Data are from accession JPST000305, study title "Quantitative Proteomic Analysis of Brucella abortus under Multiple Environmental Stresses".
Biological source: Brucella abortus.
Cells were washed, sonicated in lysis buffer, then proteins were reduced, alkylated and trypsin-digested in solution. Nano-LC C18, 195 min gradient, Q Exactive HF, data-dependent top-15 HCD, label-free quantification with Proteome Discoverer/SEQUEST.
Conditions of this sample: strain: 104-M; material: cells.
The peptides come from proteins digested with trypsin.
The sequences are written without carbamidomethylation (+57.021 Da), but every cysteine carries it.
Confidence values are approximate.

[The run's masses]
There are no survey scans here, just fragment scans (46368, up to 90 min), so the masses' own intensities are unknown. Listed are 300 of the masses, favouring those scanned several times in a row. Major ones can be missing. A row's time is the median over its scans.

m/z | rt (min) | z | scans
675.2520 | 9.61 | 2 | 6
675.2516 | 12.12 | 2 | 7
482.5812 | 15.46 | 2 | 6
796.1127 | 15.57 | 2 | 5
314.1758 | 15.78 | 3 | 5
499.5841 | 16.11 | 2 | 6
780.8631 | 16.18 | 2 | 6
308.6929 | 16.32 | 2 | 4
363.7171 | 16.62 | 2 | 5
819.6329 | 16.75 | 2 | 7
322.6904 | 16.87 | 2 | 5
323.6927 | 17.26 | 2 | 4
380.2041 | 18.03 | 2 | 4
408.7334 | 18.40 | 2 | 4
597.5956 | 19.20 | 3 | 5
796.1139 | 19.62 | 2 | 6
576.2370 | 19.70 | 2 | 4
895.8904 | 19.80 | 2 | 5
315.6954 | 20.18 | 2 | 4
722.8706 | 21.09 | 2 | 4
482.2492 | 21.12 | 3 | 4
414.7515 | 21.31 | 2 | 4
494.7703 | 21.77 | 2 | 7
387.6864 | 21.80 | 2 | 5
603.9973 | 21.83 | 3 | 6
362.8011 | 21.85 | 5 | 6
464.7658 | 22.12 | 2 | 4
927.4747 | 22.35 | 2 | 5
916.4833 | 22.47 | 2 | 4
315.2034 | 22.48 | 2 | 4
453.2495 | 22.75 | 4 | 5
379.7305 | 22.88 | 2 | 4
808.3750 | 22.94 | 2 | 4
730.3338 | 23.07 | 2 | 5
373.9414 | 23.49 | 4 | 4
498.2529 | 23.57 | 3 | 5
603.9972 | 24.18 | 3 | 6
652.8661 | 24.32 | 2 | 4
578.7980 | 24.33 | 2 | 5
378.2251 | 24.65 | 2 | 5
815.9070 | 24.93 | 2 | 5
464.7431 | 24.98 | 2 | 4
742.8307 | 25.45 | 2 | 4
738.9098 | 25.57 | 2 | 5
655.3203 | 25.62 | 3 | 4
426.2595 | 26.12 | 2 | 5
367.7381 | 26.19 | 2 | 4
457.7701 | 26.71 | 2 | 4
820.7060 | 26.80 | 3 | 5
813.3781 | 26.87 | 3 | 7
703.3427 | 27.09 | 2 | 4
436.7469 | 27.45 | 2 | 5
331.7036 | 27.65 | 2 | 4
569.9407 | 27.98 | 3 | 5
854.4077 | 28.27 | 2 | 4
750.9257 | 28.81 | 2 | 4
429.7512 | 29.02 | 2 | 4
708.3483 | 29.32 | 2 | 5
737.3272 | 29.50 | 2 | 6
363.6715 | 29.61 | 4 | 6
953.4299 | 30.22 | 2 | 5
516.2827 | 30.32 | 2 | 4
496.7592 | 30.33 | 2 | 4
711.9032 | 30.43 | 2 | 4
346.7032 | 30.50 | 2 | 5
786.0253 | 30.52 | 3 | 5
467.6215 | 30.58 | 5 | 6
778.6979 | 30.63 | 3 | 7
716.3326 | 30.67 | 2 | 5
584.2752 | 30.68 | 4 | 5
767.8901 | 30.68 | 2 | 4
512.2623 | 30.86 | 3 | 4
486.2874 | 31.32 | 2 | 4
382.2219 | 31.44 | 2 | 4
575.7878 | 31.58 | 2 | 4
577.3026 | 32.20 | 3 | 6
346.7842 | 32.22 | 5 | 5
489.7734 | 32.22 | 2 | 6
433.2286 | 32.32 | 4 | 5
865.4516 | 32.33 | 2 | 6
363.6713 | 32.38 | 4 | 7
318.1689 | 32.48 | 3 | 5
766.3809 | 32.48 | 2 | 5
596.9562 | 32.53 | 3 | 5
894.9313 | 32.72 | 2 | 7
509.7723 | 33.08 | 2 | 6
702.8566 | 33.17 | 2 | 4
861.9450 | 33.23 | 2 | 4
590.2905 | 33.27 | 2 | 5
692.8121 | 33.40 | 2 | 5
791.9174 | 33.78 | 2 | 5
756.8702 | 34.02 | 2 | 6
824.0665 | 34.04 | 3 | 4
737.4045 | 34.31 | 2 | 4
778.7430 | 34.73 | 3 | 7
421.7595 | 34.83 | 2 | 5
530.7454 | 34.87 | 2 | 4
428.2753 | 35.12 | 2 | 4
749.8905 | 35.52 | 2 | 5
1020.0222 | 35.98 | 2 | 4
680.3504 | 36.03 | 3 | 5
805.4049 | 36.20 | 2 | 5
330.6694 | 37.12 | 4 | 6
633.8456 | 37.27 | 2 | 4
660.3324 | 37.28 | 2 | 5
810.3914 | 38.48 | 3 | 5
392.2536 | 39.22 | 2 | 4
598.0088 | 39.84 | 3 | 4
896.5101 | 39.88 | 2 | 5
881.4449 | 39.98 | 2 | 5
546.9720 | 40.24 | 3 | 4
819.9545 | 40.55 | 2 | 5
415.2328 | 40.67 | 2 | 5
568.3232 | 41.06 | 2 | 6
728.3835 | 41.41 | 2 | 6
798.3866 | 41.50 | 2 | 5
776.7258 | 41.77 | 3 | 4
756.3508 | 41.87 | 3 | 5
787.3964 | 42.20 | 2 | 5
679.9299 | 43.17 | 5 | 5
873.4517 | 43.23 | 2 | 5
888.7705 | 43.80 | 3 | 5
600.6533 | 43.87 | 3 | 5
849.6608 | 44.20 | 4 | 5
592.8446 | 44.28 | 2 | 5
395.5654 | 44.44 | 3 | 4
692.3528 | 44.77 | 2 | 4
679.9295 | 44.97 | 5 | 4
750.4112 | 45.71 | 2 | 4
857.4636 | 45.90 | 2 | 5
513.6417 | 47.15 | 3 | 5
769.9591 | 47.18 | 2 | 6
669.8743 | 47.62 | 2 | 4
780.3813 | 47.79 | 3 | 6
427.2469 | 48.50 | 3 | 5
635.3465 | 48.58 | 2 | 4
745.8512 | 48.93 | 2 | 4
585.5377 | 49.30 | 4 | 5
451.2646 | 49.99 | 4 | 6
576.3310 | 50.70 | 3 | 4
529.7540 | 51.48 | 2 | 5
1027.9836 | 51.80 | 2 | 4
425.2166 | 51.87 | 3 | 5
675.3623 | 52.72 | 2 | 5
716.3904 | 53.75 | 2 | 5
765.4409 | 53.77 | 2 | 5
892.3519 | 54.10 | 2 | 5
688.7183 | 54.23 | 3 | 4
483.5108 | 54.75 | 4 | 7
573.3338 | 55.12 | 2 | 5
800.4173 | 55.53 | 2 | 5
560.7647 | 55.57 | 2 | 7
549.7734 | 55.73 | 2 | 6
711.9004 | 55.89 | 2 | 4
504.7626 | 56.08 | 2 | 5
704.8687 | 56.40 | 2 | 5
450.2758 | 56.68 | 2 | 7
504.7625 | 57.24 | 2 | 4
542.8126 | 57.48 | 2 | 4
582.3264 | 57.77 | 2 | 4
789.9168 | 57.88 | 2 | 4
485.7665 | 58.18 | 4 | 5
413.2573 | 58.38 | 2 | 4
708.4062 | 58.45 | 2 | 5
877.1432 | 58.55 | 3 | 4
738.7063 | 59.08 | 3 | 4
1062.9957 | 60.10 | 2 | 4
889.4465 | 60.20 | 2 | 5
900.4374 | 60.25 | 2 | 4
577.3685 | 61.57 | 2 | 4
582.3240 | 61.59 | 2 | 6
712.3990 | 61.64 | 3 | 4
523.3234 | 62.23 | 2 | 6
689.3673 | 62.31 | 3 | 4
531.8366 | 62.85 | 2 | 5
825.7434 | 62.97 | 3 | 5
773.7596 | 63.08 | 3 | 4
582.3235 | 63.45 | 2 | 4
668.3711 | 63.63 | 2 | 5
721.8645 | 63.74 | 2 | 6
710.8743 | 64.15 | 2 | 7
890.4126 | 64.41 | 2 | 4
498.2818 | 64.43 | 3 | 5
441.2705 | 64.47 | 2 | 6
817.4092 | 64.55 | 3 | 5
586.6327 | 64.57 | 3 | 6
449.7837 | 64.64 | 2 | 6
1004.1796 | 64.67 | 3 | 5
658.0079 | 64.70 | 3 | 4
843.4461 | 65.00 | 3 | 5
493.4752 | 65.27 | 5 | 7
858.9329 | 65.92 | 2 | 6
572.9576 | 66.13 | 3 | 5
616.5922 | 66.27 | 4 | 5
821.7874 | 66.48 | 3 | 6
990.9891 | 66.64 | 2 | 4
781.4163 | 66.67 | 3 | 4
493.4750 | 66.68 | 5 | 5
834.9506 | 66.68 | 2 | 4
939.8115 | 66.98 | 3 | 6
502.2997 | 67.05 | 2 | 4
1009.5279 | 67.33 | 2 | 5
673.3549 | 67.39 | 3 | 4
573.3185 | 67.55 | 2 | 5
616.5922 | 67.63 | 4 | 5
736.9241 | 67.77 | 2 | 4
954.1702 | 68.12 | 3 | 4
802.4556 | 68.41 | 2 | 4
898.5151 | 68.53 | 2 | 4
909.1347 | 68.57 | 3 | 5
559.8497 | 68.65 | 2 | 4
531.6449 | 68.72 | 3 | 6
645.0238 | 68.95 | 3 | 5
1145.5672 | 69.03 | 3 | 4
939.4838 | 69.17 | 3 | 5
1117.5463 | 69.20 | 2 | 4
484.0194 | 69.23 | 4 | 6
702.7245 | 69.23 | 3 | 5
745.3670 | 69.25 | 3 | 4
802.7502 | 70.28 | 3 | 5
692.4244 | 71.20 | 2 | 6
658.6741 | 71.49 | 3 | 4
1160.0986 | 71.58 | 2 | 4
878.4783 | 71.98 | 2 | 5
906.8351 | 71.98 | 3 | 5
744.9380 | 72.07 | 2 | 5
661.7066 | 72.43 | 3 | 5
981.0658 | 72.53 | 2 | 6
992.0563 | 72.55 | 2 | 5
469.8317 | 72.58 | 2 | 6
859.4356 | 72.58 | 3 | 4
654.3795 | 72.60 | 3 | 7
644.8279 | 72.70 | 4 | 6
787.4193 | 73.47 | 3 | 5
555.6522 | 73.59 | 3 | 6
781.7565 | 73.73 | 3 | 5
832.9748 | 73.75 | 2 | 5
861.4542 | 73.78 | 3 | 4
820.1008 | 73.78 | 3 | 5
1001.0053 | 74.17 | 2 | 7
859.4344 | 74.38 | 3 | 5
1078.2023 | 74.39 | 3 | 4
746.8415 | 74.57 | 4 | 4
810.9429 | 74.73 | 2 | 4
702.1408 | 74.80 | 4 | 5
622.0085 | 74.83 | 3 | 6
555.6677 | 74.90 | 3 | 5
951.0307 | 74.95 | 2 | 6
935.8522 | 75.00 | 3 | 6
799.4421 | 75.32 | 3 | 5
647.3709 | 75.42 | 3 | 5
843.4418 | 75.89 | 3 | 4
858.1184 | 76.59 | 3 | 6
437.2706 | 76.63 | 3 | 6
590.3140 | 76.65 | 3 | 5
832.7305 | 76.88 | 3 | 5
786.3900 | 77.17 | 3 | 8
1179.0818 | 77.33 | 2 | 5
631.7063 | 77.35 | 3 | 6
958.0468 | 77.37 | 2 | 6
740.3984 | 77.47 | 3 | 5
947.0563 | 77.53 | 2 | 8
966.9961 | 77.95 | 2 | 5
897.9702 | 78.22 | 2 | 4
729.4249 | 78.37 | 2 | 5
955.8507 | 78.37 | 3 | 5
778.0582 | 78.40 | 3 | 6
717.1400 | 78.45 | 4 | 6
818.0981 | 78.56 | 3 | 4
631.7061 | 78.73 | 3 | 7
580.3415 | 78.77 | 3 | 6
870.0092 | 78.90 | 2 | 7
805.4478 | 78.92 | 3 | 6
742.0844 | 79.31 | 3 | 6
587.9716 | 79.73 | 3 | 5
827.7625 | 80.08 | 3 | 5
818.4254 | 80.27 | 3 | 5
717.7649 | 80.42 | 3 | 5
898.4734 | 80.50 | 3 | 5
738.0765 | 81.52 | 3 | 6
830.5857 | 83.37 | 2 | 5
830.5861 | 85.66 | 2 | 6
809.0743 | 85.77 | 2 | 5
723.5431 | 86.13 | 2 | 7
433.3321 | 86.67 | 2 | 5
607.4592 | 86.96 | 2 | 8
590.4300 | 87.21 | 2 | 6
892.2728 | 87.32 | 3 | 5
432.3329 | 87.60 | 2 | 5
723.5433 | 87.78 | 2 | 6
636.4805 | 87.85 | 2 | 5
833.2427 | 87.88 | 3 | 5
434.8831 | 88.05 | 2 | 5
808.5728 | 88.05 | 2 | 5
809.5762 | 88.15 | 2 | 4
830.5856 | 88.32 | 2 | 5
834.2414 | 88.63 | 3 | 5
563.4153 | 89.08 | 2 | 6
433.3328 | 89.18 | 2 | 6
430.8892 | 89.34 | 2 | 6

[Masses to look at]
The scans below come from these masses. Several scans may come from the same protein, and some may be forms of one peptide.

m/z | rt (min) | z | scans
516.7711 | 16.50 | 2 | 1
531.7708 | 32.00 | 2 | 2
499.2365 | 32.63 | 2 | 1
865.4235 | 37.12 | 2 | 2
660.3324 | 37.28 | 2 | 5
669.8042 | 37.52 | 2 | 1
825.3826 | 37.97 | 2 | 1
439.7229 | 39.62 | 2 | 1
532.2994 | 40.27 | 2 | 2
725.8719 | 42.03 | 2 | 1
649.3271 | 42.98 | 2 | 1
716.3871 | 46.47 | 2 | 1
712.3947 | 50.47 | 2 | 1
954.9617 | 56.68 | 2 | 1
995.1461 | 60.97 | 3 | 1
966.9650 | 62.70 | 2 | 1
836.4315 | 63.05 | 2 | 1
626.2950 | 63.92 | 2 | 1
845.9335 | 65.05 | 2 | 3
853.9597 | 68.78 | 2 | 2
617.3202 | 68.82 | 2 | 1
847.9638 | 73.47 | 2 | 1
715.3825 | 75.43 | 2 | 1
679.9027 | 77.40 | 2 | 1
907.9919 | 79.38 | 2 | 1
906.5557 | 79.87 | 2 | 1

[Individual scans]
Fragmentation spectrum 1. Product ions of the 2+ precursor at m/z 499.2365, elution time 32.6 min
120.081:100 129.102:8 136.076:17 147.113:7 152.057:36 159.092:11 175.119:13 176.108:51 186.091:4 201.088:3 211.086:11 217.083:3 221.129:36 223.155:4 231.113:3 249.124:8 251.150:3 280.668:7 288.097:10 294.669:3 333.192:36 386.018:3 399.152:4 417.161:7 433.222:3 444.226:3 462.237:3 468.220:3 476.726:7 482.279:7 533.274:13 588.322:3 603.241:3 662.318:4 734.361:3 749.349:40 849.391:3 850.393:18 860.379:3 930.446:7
Candidate peptides:
#1 FTSEAEWK [99%]
Ion assignments:
120.081 imm F
129.102 y1-H2O
147.113 y1
159.092 imm W
201.088 EA internal
217.083 SE internal
221.129 a2
231.113 b2-H2O
249.124 b2
333.192 y2
417.161 SEAE internal
444.226 y3-H2O
462.237 y3
533.274 y4
662.318 y5
749.349 y6
850.393 y7

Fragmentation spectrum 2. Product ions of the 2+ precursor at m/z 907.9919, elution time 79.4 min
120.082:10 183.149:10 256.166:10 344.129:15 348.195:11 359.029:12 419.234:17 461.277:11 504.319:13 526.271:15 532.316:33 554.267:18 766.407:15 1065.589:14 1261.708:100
Candidate peptides:
#1 MPDPIPVSVLTGFLGSGK [90%]
Ion assignments:
120.082 imm F
344.129 b3
461.277 y5
526.271 a5
554.267 b5
766.407 y8
1065.589 y11
1261.708 y13

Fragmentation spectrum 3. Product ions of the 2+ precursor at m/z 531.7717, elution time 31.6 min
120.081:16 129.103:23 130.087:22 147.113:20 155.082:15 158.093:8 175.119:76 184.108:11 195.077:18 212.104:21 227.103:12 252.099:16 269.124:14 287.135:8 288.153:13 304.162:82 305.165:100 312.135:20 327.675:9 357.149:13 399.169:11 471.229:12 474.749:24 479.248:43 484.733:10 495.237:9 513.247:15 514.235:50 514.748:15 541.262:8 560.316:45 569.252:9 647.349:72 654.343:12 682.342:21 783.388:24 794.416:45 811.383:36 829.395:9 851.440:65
Candidate peptides:
#1 NPGFSGTNLR [99%]
Ion assignments:
120.081 imm F
155.082 PG internal
158.093 y1-NH3
175.119 y1
184.108 a2
195.077 b2-NH3
212.104 b2
252.099 b3-NH3
269.124 b3
399.169 b4-NH3
474.749 y9²⁺
560.316 y5
647.349 y6
794.416 y7
851.440 y8

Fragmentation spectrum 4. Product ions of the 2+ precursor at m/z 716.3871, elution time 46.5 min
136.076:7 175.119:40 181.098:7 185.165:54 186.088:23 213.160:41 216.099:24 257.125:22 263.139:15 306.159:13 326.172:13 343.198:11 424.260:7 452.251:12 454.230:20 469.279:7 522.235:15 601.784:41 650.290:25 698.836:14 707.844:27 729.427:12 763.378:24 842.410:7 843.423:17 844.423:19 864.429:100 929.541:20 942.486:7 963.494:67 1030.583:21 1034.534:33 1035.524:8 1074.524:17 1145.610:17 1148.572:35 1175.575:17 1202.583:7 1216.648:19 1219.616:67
Candidate peptides:
#1 LVANAVTLQSEMR [99%]
Ion assignments:
175.119 y1
185.165 a2
186.088 AN internal
213.160 b2
216.099 QS internal
257.125 ANA internal
306.159 y2
343.198 TLQ internal
452.251 b5-NH3
469.279 b5
522.235 y4
650.290 y5
763.378 y6
864.429 y7
963.494 y8
1034.534 y9
1148.572 y10
1202.583 y11-NH3
1219.616 y11

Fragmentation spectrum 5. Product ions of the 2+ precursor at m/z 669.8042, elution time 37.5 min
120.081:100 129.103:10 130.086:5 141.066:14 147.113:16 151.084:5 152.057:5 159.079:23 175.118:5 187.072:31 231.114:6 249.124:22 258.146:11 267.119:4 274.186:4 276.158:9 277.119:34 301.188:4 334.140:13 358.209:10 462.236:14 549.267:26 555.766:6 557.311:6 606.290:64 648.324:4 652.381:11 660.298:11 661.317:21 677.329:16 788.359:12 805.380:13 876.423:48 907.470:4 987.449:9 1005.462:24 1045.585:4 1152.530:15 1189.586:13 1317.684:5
Candidate peptides:
#1 GEFEAQQSWEK [99%]
Ion assignments:
120.081 imm F
129.103 y1-H2O
130.086 y1-NH3
147.113 y1
159.079 a2
187.072 b2
249.124 EF-CO internal
258.146 y2-H2O
276.158 y2
277.119 EF internal
334.140 b3
462.236 y3
549.267 y4
660.298 y5-NH3
677.329 y5
788.359 y6-NH3
805.380 y6
876.423 y7
987.449 y8-H2O
1005.462 y8
1152.530 y9

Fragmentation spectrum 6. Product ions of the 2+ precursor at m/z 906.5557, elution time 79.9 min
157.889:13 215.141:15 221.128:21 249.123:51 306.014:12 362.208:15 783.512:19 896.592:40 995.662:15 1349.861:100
Candidate peptides:
#1 TFITPSGLVITPLLALR [90%]
Ion assignments:
215.141 IT internal
221.128 a2
249.123 b2
362.208 b3
783.512 y7
896.592 y8
995.662 y9
1349.861 y13

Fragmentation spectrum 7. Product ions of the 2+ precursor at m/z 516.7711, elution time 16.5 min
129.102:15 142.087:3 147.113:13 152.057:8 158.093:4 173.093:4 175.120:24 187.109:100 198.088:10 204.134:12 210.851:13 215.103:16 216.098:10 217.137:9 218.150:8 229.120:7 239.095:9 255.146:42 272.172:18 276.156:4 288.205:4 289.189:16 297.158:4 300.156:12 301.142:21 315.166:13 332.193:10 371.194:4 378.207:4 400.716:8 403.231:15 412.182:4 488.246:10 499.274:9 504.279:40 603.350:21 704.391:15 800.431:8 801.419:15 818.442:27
Candidate peptides:
#1 DVNTVTAQGK [99%]
Ion assignments:
129.102 y1-H2O
147.113 y1
173.093 TA internal
187.109 a2
198.088 NT-H2O internal
204.134 y2
215.103 b2
216.098 NT internal
315.166 y3-NH3
332.193 y3
400.716 y8-H2O²⁺
403.231 y4
412.182 b4-H2O
504.279 y5
603.350 y6
704.391 y7
800.431 y8-H2O
801.419 y8-NH3
818.442 y8

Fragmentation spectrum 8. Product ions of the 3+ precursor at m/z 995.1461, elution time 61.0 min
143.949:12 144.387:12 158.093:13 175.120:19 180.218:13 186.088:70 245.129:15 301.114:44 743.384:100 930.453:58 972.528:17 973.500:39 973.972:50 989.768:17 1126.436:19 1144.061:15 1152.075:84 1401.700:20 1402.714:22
Candidate peptides:
#1 NADYTNPFISVDENGSWVTKPNPYPR as its M+2 isotope [90%]
Ion assignments:
158.093 a2
175.120 y1
186.088 b2
245.129 PF internal
301.114 b3
743.384 y6
972.528 y8
1152.075 y20²⁺

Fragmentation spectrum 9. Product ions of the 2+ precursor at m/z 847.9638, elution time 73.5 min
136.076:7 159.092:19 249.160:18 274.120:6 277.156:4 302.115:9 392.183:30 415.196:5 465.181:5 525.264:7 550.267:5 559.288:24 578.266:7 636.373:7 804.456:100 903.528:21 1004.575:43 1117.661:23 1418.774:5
Candidate peptides:
#1 LYDWLTVPAGSFVVK [99%]
Ion assignments:
136.076 imm Y
159.092 imm W
249.160 a2
274.120 DW-CO internal
277.156 b2
302.115 DW internal
392.183 b3
415.196 DWL internal
465.181 YDW internal
550.267 a4
559.288 PAGSFV internal
578.266 b4
636.373 y6
804.456 y8
903.528 y9
1004.575 y10
1117.661 y11
1418.774 y13

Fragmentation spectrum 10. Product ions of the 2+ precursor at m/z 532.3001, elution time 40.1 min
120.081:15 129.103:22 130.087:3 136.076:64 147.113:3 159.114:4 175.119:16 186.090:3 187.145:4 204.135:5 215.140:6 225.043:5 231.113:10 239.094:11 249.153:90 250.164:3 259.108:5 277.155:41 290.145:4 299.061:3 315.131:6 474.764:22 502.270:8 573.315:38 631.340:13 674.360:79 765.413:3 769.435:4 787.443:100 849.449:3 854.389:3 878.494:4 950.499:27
Candidate peptides:
#1 IYLTGINNR [99%]
Ion assignments:
136.076 imm Y
175.119 y1
187.145 LT-CO internal
215.140 LT internal
277.155 b2
573.315 y5
674.360 y6
769.435 y7-H2O
787.443 y7
950.499 y8

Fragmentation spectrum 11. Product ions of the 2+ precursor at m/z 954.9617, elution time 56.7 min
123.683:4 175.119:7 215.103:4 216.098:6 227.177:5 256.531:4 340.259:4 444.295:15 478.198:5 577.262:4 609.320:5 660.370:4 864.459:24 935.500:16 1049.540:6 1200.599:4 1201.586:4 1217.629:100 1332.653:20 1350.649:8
Candidate peptides:
#1 VDTNFDPANAGFTDAVVR [99%]
Ion assignments:
175.119 y1
215.103 b2
216.098 TN internal
444.295 y4
478.198 DTNF internal
577.262 b5
609.320 y12²⁺
660.370 y6
864.459 y8
935.500 y9
1049.540 y10
1200.599 y12-NH3
1217.629 y12
1332.653 y13

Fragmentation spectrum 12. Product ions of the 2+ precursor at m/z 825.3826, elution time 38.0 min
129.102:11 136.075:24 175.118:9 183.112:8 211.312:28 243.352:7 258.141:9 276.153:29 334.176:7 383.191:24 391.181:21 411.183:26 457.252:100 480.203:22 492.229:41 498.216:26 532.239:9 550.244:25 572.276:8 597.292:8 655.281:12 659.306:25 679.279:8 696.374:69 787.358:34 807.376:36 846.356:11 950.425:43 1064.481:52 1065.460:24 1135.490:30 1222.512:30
Candidate peptides:
#1 QDALSANYQSDPNAR [99%]
Ion assignments:
136.075 imm Y
175.118 y1
411.183 b4-NH3
457.252 y4
498.216 b5-NH3
572.276 y5
659.306 y6
787.358 y7
846.356 b8-NH3
950.425 y8
1064.481 y9
1135.490 y10

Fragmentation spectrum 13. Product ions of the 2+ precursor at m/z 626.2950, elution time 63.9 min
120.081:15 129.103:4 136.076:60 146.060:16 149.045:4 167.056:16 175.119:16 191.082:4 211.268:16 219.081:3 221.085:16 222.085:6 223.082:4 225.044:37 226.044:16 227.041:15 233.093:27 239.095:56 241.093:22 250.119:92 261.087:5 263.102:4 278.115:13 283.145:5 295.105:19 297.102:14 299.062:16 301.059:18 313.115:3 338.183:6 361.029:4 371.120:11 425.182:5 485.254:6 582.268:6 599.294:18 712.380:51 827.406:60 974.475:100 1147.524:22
Candidate peptides:
#1 NYFDLNFYR [99%]
Ion assignments:
120.081 imm F
136.076 imm Y
175.119 y1
250.119 a2
261.087 b2-NH3
263.102 FD internal
278.115 b2
338.183 y2
425.182 b3
485.254 y3
582.268 y4-NH3
599.294 y4
712.380 y5
827.406 y6
974.475 y7

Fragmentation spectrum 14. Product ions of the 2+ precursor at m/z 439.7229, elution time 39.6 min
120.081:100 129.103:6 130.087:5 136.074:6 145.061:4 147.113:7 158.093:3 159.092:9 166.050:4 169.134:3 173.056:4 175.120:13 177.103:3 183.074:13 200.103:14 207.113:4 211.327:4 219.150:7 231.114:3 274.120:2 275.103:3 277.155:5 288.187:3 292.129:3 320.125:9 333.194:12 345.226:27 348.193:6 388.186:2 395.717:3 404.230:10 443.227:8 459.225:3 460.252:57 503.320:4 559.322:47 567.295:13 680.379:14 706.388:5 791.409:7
Candidate peptides:
#1 DGFVN(deam)GLR [99%]
Ion assignments:
120.081 imm F
145.061 a2
158.093 y1-NH3
173.056 b2
175.120 y1
292.129 a3
320.125 b3
345.226 y3
443.227 y4-NH3
460.252 y4
559.322 y5
706.388 y6

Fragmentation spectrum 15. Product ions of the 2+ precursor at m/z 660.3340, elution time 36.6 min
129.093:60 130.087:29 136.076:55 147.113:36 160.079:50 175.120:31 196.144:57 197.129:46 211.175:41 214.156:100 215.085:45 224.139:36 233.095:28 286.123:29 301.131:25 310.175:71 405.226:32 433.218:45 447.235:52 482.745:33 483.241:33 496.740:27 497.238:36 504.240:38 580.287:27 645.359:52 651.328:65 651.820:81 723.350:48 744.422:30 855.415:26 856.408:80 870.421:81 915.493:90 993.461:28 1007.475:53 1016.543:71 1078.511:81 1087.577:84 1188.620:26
Candidate peptides:
#1 MTATGNVEIVER [95%]
Ion assignments:
175.120 y1
215.085 b2-H2O
233.095 b2
286.123 b3-H2O
645.359 y5
651.328 precursor-H2O²⁺
651.820 precursor-NH3²⁺
744.422 y6
915.493 y8
1016.543 y9
1087.577 y10
1188.620 y11
Likely interfering peptide: QIAHFFEHYK/2 at m/z 660.33, with y1 147.113, y2 310.175, y3 447.235, y5 723.350, y6 870.421, y7 1007.475, y8 1078.511

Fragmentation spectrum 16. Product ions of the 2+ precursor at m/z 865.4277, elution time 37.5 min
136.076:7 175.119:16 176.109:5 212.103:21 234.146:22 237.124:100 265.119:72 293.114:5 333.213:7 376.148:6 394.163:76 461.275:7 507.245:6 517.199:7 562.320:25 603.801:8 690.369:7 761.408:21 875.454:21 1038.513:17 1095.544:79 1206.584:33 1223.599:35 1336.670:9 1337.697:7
Candidate peptides:
#1 TYEIQGYNAQTQVSK [99%]
Ion assignments:
136.076 imm Y
234.146 y2
237.124 a2
265.119 b2
293.114 YE internal
333.213 y3
376.148 b3-H2O
394.163 b3
461.275 y4
507.245 b4
562.320 y5
603.801 y11-NH3²⁺
690.369 y6
761.408 y7
875.454 y8
1038.513 y9
1095.544 y10
1206.584 y11-NH3
1223.599 y11
1336.670 y12

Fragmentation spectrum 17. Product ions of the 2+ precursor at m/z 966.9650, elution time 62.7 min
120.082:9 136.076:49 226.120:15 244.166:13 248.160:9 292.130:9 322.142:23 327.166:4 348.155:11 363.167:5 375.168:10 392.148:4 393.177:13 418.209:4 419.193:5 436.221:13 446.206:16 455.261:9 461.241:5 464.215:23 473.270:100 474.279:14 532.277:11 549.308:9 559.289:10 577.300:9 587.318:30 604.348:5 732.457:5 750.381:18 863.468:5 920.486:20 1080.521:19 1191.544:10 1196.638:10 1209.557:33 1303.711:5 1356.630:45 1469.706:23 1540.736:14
Candidate peptides:
#1 TGYAALFECGLYNPQTK [99%]
Ion assignments:
120.082 imm F
136.076 imm Y
226.120 PQ internal
248.160 y2
292.130 GYA internal
322.142 b3
327.166 PQT internal
363.167 GYAA internal
375.168 b4-H2O
393.177 b4
436.221 a5
446.206 b5-H2O
455.261 y4-H2O
461.241 ALFE internal
464.215 b5
473.270 y4
549.308 a6
559.289 b6-H2O
577.300 b6
587.318 y5
750.381 y6
863.468 y7
920.486 y8
1080.521 y9
1191.544 y10-H2O
1209.557 y10
1356.630 y11
1469.706 y12
1540.736 y13

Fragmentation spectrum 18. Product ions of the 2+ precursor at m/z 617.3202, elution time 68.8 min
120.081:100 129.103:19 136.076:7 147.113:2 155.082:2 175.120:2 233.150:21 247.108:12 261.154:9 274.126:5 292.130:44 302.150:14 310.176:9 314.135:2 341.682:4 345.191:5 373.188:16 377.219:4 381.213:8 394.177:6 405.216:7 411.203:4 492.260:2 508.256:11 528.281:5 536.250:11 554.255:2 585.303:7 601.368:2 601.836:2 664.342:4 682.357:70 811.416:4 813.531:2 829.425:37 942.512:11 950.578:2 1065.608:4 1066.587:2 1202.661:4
Candidate peptides:
#1 SGFLFPGFAYK [99%]
Ion assignments:
120.081 imm F
129.103 y1-H2O
136.076 imm Y
147.113 y1
155.082 PG internal
292.130 b3
302.150 FPG internal
310.176 y2
341.682 y6²⁺
373.188 PGFA internal
377.219 a4
381.213 y3
405.216 b4
528.281 y4
536.250 PGFAY internal
585.303 y5
682.357 y6
829.425 y7
942.512 y8
Likely interfering peptide: LKPYPTDIYAVHDHLVALIER/4 at m/z 616.59, with y1 175.120, y5 601.368, y8 950.578, y9 1065.608, y10 1202.661

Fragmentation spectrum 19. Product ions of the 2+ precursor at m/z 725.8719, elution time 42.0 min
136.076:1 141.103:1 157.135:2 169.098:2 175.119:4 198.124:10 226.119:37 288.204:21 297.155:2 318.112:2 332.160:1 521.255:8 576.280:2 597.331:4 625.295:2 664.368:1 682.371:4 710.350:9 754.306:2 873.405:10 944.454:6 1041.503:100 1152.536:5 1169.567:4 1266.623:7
Candidate peptides:
#1 IAPQPAYGYSDLR [99%]
Ion assignments:
136.076 imm Y
141.103 AP-CO internal
157.135 a2
169.098 AP internal
175.119 y1
198.124 PQ-CO internal
226.119 PQ internal
288.204 y2
297.155 APQ internal
332.160 PAY internal
521.255 y9²⁺
576.280 y10-H2O²⁺
625.295 y11-NH3²⁺
710.350 y6
873.405 y7
944.454 y8
1041.503 y9
1152.536 y10-NH3
1169.567 y10
1266.623 y11

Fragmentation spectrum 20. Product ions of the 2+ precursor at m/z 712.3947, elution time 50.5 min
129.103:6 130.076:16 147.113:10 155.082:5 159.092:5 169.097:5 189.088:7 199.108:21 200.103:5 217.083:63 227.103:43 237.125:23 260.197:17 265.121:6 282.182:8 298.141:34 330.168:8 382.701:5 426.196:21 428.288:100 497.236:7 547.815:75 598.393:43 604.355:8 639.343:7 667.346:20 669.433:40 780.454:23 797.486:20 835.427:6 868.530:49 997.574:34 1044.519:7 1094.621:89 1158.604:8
Candidate peptides:
#1 TDLPEAQAGLPALK [99%]
Ion assignments:
129.103 y1-H2O
147.113 y1
169.097 PA internal
189.088 a2
199.108 PE-CO internal
200.103 AQ internal
217.083 b2
227.103 PE internal
260.197 y2
282.182 LPA internal
298.141 PEA internal
330.168 b3
426.196 PEAQ internal
428.288 y4
497.236 PEAQA internal
547.815 y11²⁺
598.393 y6
604.355 y12²⁺
669.433 y7
780.454 y8-NH3
797.486 y8
868.530 y9
997.574 y10
1094.621 y11

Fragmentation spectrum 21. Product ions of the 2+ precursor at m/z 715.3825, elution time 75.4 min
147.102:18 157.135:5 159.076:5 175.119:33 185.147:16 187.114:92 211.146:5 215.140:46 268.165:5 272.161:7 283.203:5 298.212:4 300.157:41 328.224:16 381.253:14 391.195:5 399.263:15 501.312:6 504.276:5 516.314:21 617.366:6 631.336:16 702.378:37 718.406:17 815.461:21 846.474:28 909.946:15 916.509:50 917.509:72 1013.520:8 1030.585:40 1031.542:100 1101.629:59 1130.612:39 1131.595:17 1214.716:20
Candidate peptides:
#1 GELVDTLADLIDR [99%]
Ion assignments:
159.076 a2
175.119 y1
272.161 a3
300.157 b3
516.314 y4
631.336 y5
702.378 y6
815.461 y7
916.509 y8
1013.520 y9-H2O
1031.542 y9
1130.612 y10
Likely interfering peptide: TLIALAQTIISER/2 at m/z 714.93, with b2 215.140, b3 328.224, y3 391.195, b4 399.263, y4 504.276, y5 617.366, y6 718.406, y7 846.474, y8 917.509, y9 1030.585, y10 1101.629, y11 1214.716

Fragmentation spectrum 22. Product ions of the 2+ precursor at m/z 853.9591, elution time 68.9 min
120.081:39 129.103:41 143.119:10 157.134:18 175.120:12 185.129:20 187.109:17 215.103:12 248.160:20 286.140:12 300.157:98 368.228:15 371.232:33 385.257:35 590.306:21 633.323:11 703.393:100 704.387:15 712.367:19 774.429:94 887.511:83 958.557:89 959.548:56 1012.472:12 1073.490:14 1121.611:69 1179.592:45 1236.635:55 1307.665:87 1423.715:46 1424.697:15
Candidate peptides: none found
Some peaks fit a peptide that may have been co-isolated: ALDVADYALAGGGFPIR/2 at m/z 853.45, with y1 175.120, b2 185.129, b3 300.157, y3 385.257, y7 703.393, y8 774.429, y9 887.511, y11 1121.611, y12 1236.635

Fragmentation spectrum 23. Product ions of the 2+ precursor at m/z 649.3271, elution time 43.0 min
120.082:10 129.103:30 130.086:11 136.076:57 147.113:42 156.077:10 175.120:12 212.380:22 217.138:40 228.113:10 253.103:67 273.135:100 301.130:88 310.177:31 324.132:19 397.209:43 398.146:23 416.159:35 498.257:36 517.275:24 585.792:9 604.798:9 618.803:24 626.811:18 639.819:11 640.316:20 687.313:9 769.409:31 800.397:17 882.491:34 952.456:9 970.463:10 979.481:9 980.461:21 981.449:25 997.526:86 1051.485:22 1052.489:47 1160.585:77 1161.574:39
Candidate peptides:
#1 HYDIGTLTSYK [99%]
Ion assignments:
129.103 y1-H2O
130.086 y1-NH3
136.076 imm Y
147.113 y1
273.135 a2
301.130 b2
310.177 y2
397.209 y3
398.146 b3-H2O
416.159 b3
498.257 y4
640.316 precursor-H2O²⁺
687.313 b6
769.409 y7
800.397 b7
882.491 y8
970.463 b9-H2O
997.526 y9
1160.585 y10

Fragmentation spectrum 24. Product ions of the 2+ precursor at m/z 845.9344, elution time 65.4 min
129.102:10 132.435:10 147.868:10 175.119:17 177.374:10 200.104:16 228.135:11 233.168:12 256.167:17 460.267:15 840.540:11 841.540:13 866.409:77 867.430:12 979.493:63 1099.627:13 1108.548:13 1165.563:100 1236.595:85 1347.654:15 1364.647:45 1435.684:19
Candidate peptides:
#1 VGVAQAGELGSFDVWR [99%]
Ion assignments:
129.102 a2
175.119 y1
200.104 AQ internal
228.135 GVA internal
256.167 b3
460.267 y3
866.409 y7
979.493 y8
1108.548 y9
1165.563 y10
1236.595 y11
1347.654 y12-NH3
1364.647 y12
1435.684 y13

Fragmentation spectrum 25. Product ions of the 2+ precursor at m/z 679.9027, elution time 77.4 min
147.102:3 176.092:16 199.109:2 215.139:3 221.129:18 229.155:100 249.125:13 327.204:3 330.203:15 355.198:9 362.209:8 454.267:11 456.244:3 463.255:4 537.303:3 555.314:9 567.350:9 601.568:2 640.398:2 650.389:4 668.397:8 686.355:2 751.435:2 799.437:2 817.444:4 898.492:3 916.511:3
Against scan 6, the neutral mass is about 453.31 Da lighter. Shared peaks include scan 6's b2 and b3. Shifted by that mass: that scan's y7 to 330.203 (y3 here).
Candidate peptides:
#1 TFITPSGLVITPL [99%]
Ion assignments:
199.109 TP internal
215.139 IT internal
221.129 a2
229.155 y2
249.125 b2
330.203 y3
355.198 PSGL internal
362.209 b3
454.267 PSGLV internal
463.255 b4
567.350 PSGLVI internal
686.355 b7-H2O
799.437 b8-H2O
817.444 b8
898.492 b9-H2O
916.511 b9

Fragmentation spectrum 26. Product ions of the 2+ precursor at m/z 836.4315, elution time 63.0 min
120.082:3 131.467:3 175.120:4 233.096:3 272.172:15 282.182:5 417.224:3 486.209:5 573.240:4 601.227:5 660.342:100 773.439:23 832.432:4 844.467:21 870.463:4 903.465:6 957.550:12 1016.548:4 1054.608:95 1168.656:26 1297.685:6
Candidate peptides:
#1 AAMTENPLAIPGFSPR [99%]
Ion assignments:
120.082 imm F
175.120 y1
233.096 MT internal
272.172 y2
282.182 PLA internal
486.209 b5-H2O
601.227 b6-NH3
660.342 y6
773.439 y7
844.467 y8
957.550 y9
1054.608 y10
1168.656 y11
1297.685 y12

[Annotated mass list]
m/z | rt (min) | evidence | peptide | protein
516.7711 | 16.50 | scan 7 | DVNTVTAQGK | lptD
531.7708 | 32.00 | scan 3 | NPGFSGTNLR | lptD
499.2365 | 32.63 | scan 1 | FTSEAEWK | lptD
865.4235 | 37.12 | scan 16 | TYEIQGYNAQTQVSK | lptD
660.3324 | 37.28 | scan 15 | MTATGNVEIVER | lptD
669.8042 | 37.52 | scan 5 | GEFEAQQSWEK | lptD
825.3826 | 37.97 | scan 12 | QDALSANYQSDPNAR | lptD
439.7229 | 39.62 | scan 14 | DGFVN(deam)GLR | lptD
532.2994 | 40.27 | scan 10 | IYLTGINNR | lptD
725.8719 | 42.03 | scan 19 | IAPQPAYGYSDLR | lptD
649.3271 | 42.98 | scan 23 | HYDIGTLTSYK | thrB
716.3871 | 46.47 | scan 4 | LVANAVTLQSEMR | cobL
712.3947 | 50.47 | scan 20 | TDLPEAQAGLPALK | Cobalamin synthesis protein/P47K family protein (Q57AM2)
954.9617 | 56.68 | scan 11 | VDTNFDPANAGFTDAVVR | lptD
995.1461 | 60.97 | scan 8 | NADYTNPFISVDENGSWVTKPNPYPR as its M+2 isotope | lptD
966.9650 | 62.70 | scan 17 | TGYAALFECGLYNPQTK | Cobalamin synthesis protein/P47K family protein (Q57AM2)
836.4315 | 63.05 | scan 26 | AAMTENPLAIPGFSPR | Cobalamin synthesis protein/P47K family protein (Q57AM2)
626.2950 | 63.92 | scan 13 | NYFDLNFYR | lptD
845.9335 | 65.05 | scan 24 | VGVAQAGELGSFDVWR | cobL
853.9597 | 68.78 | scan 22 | unlabelled | -
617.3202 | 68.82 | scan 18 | SGFLFPGFAYK | lptD
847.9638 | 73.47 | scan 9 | LYDWLTVPAGSFVVK | thrB
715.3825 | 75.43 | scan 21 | GELVDTLADLIDR | Cobalamin synthesis protein/P47K family protein (Q57AM2)
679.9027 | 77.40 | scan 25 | TFITPSGLVITPL | lptD
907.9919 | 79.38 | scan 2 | MPDPIPVSVLTGFLGSGK | Cobalamin synthesis protein/P47K family protein (Q57AM2)
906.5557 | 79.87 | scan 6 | TFITPSGLVITPLLALR | lptD

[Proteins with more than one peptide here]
- Scans 1, 3, 5, 6, 7, 8, 10, 11, 12, 13, 14, 15, 16, 18, 19 and 25: 16 peptides of LPS-assembly protein LptD (lptD, Q57E55). These scans cover residues 37-51, 64-73, 97-108, 126-133, 225-235, 342-374, 428-471, 473-489, 495-512, 676-686 and 696-708 of its 792 residues.
- Scans 2, 17, 20, 21 and 26: 5 peptides of Cobalamin synthesis protein/P47K family protein (BruAb1_2010, Q57AM2). These scans cover residues 1-18, 72-84, 162-175, 195-211 and 374-389 of its 390 residues.
- Scans 4 and 24: 2 peptides of CobL, precorrin-6Y C5,15-methyltransferase (cobL, Q57CL1). These scans cover residues 347-359 and 374-389 of its 401 residues.
- Scans 9 and 23: 2 peptides of Homoserine kinase (thrB, Q57EP5). These scans cover residues 18-28 and 281-295 of its 326 residues.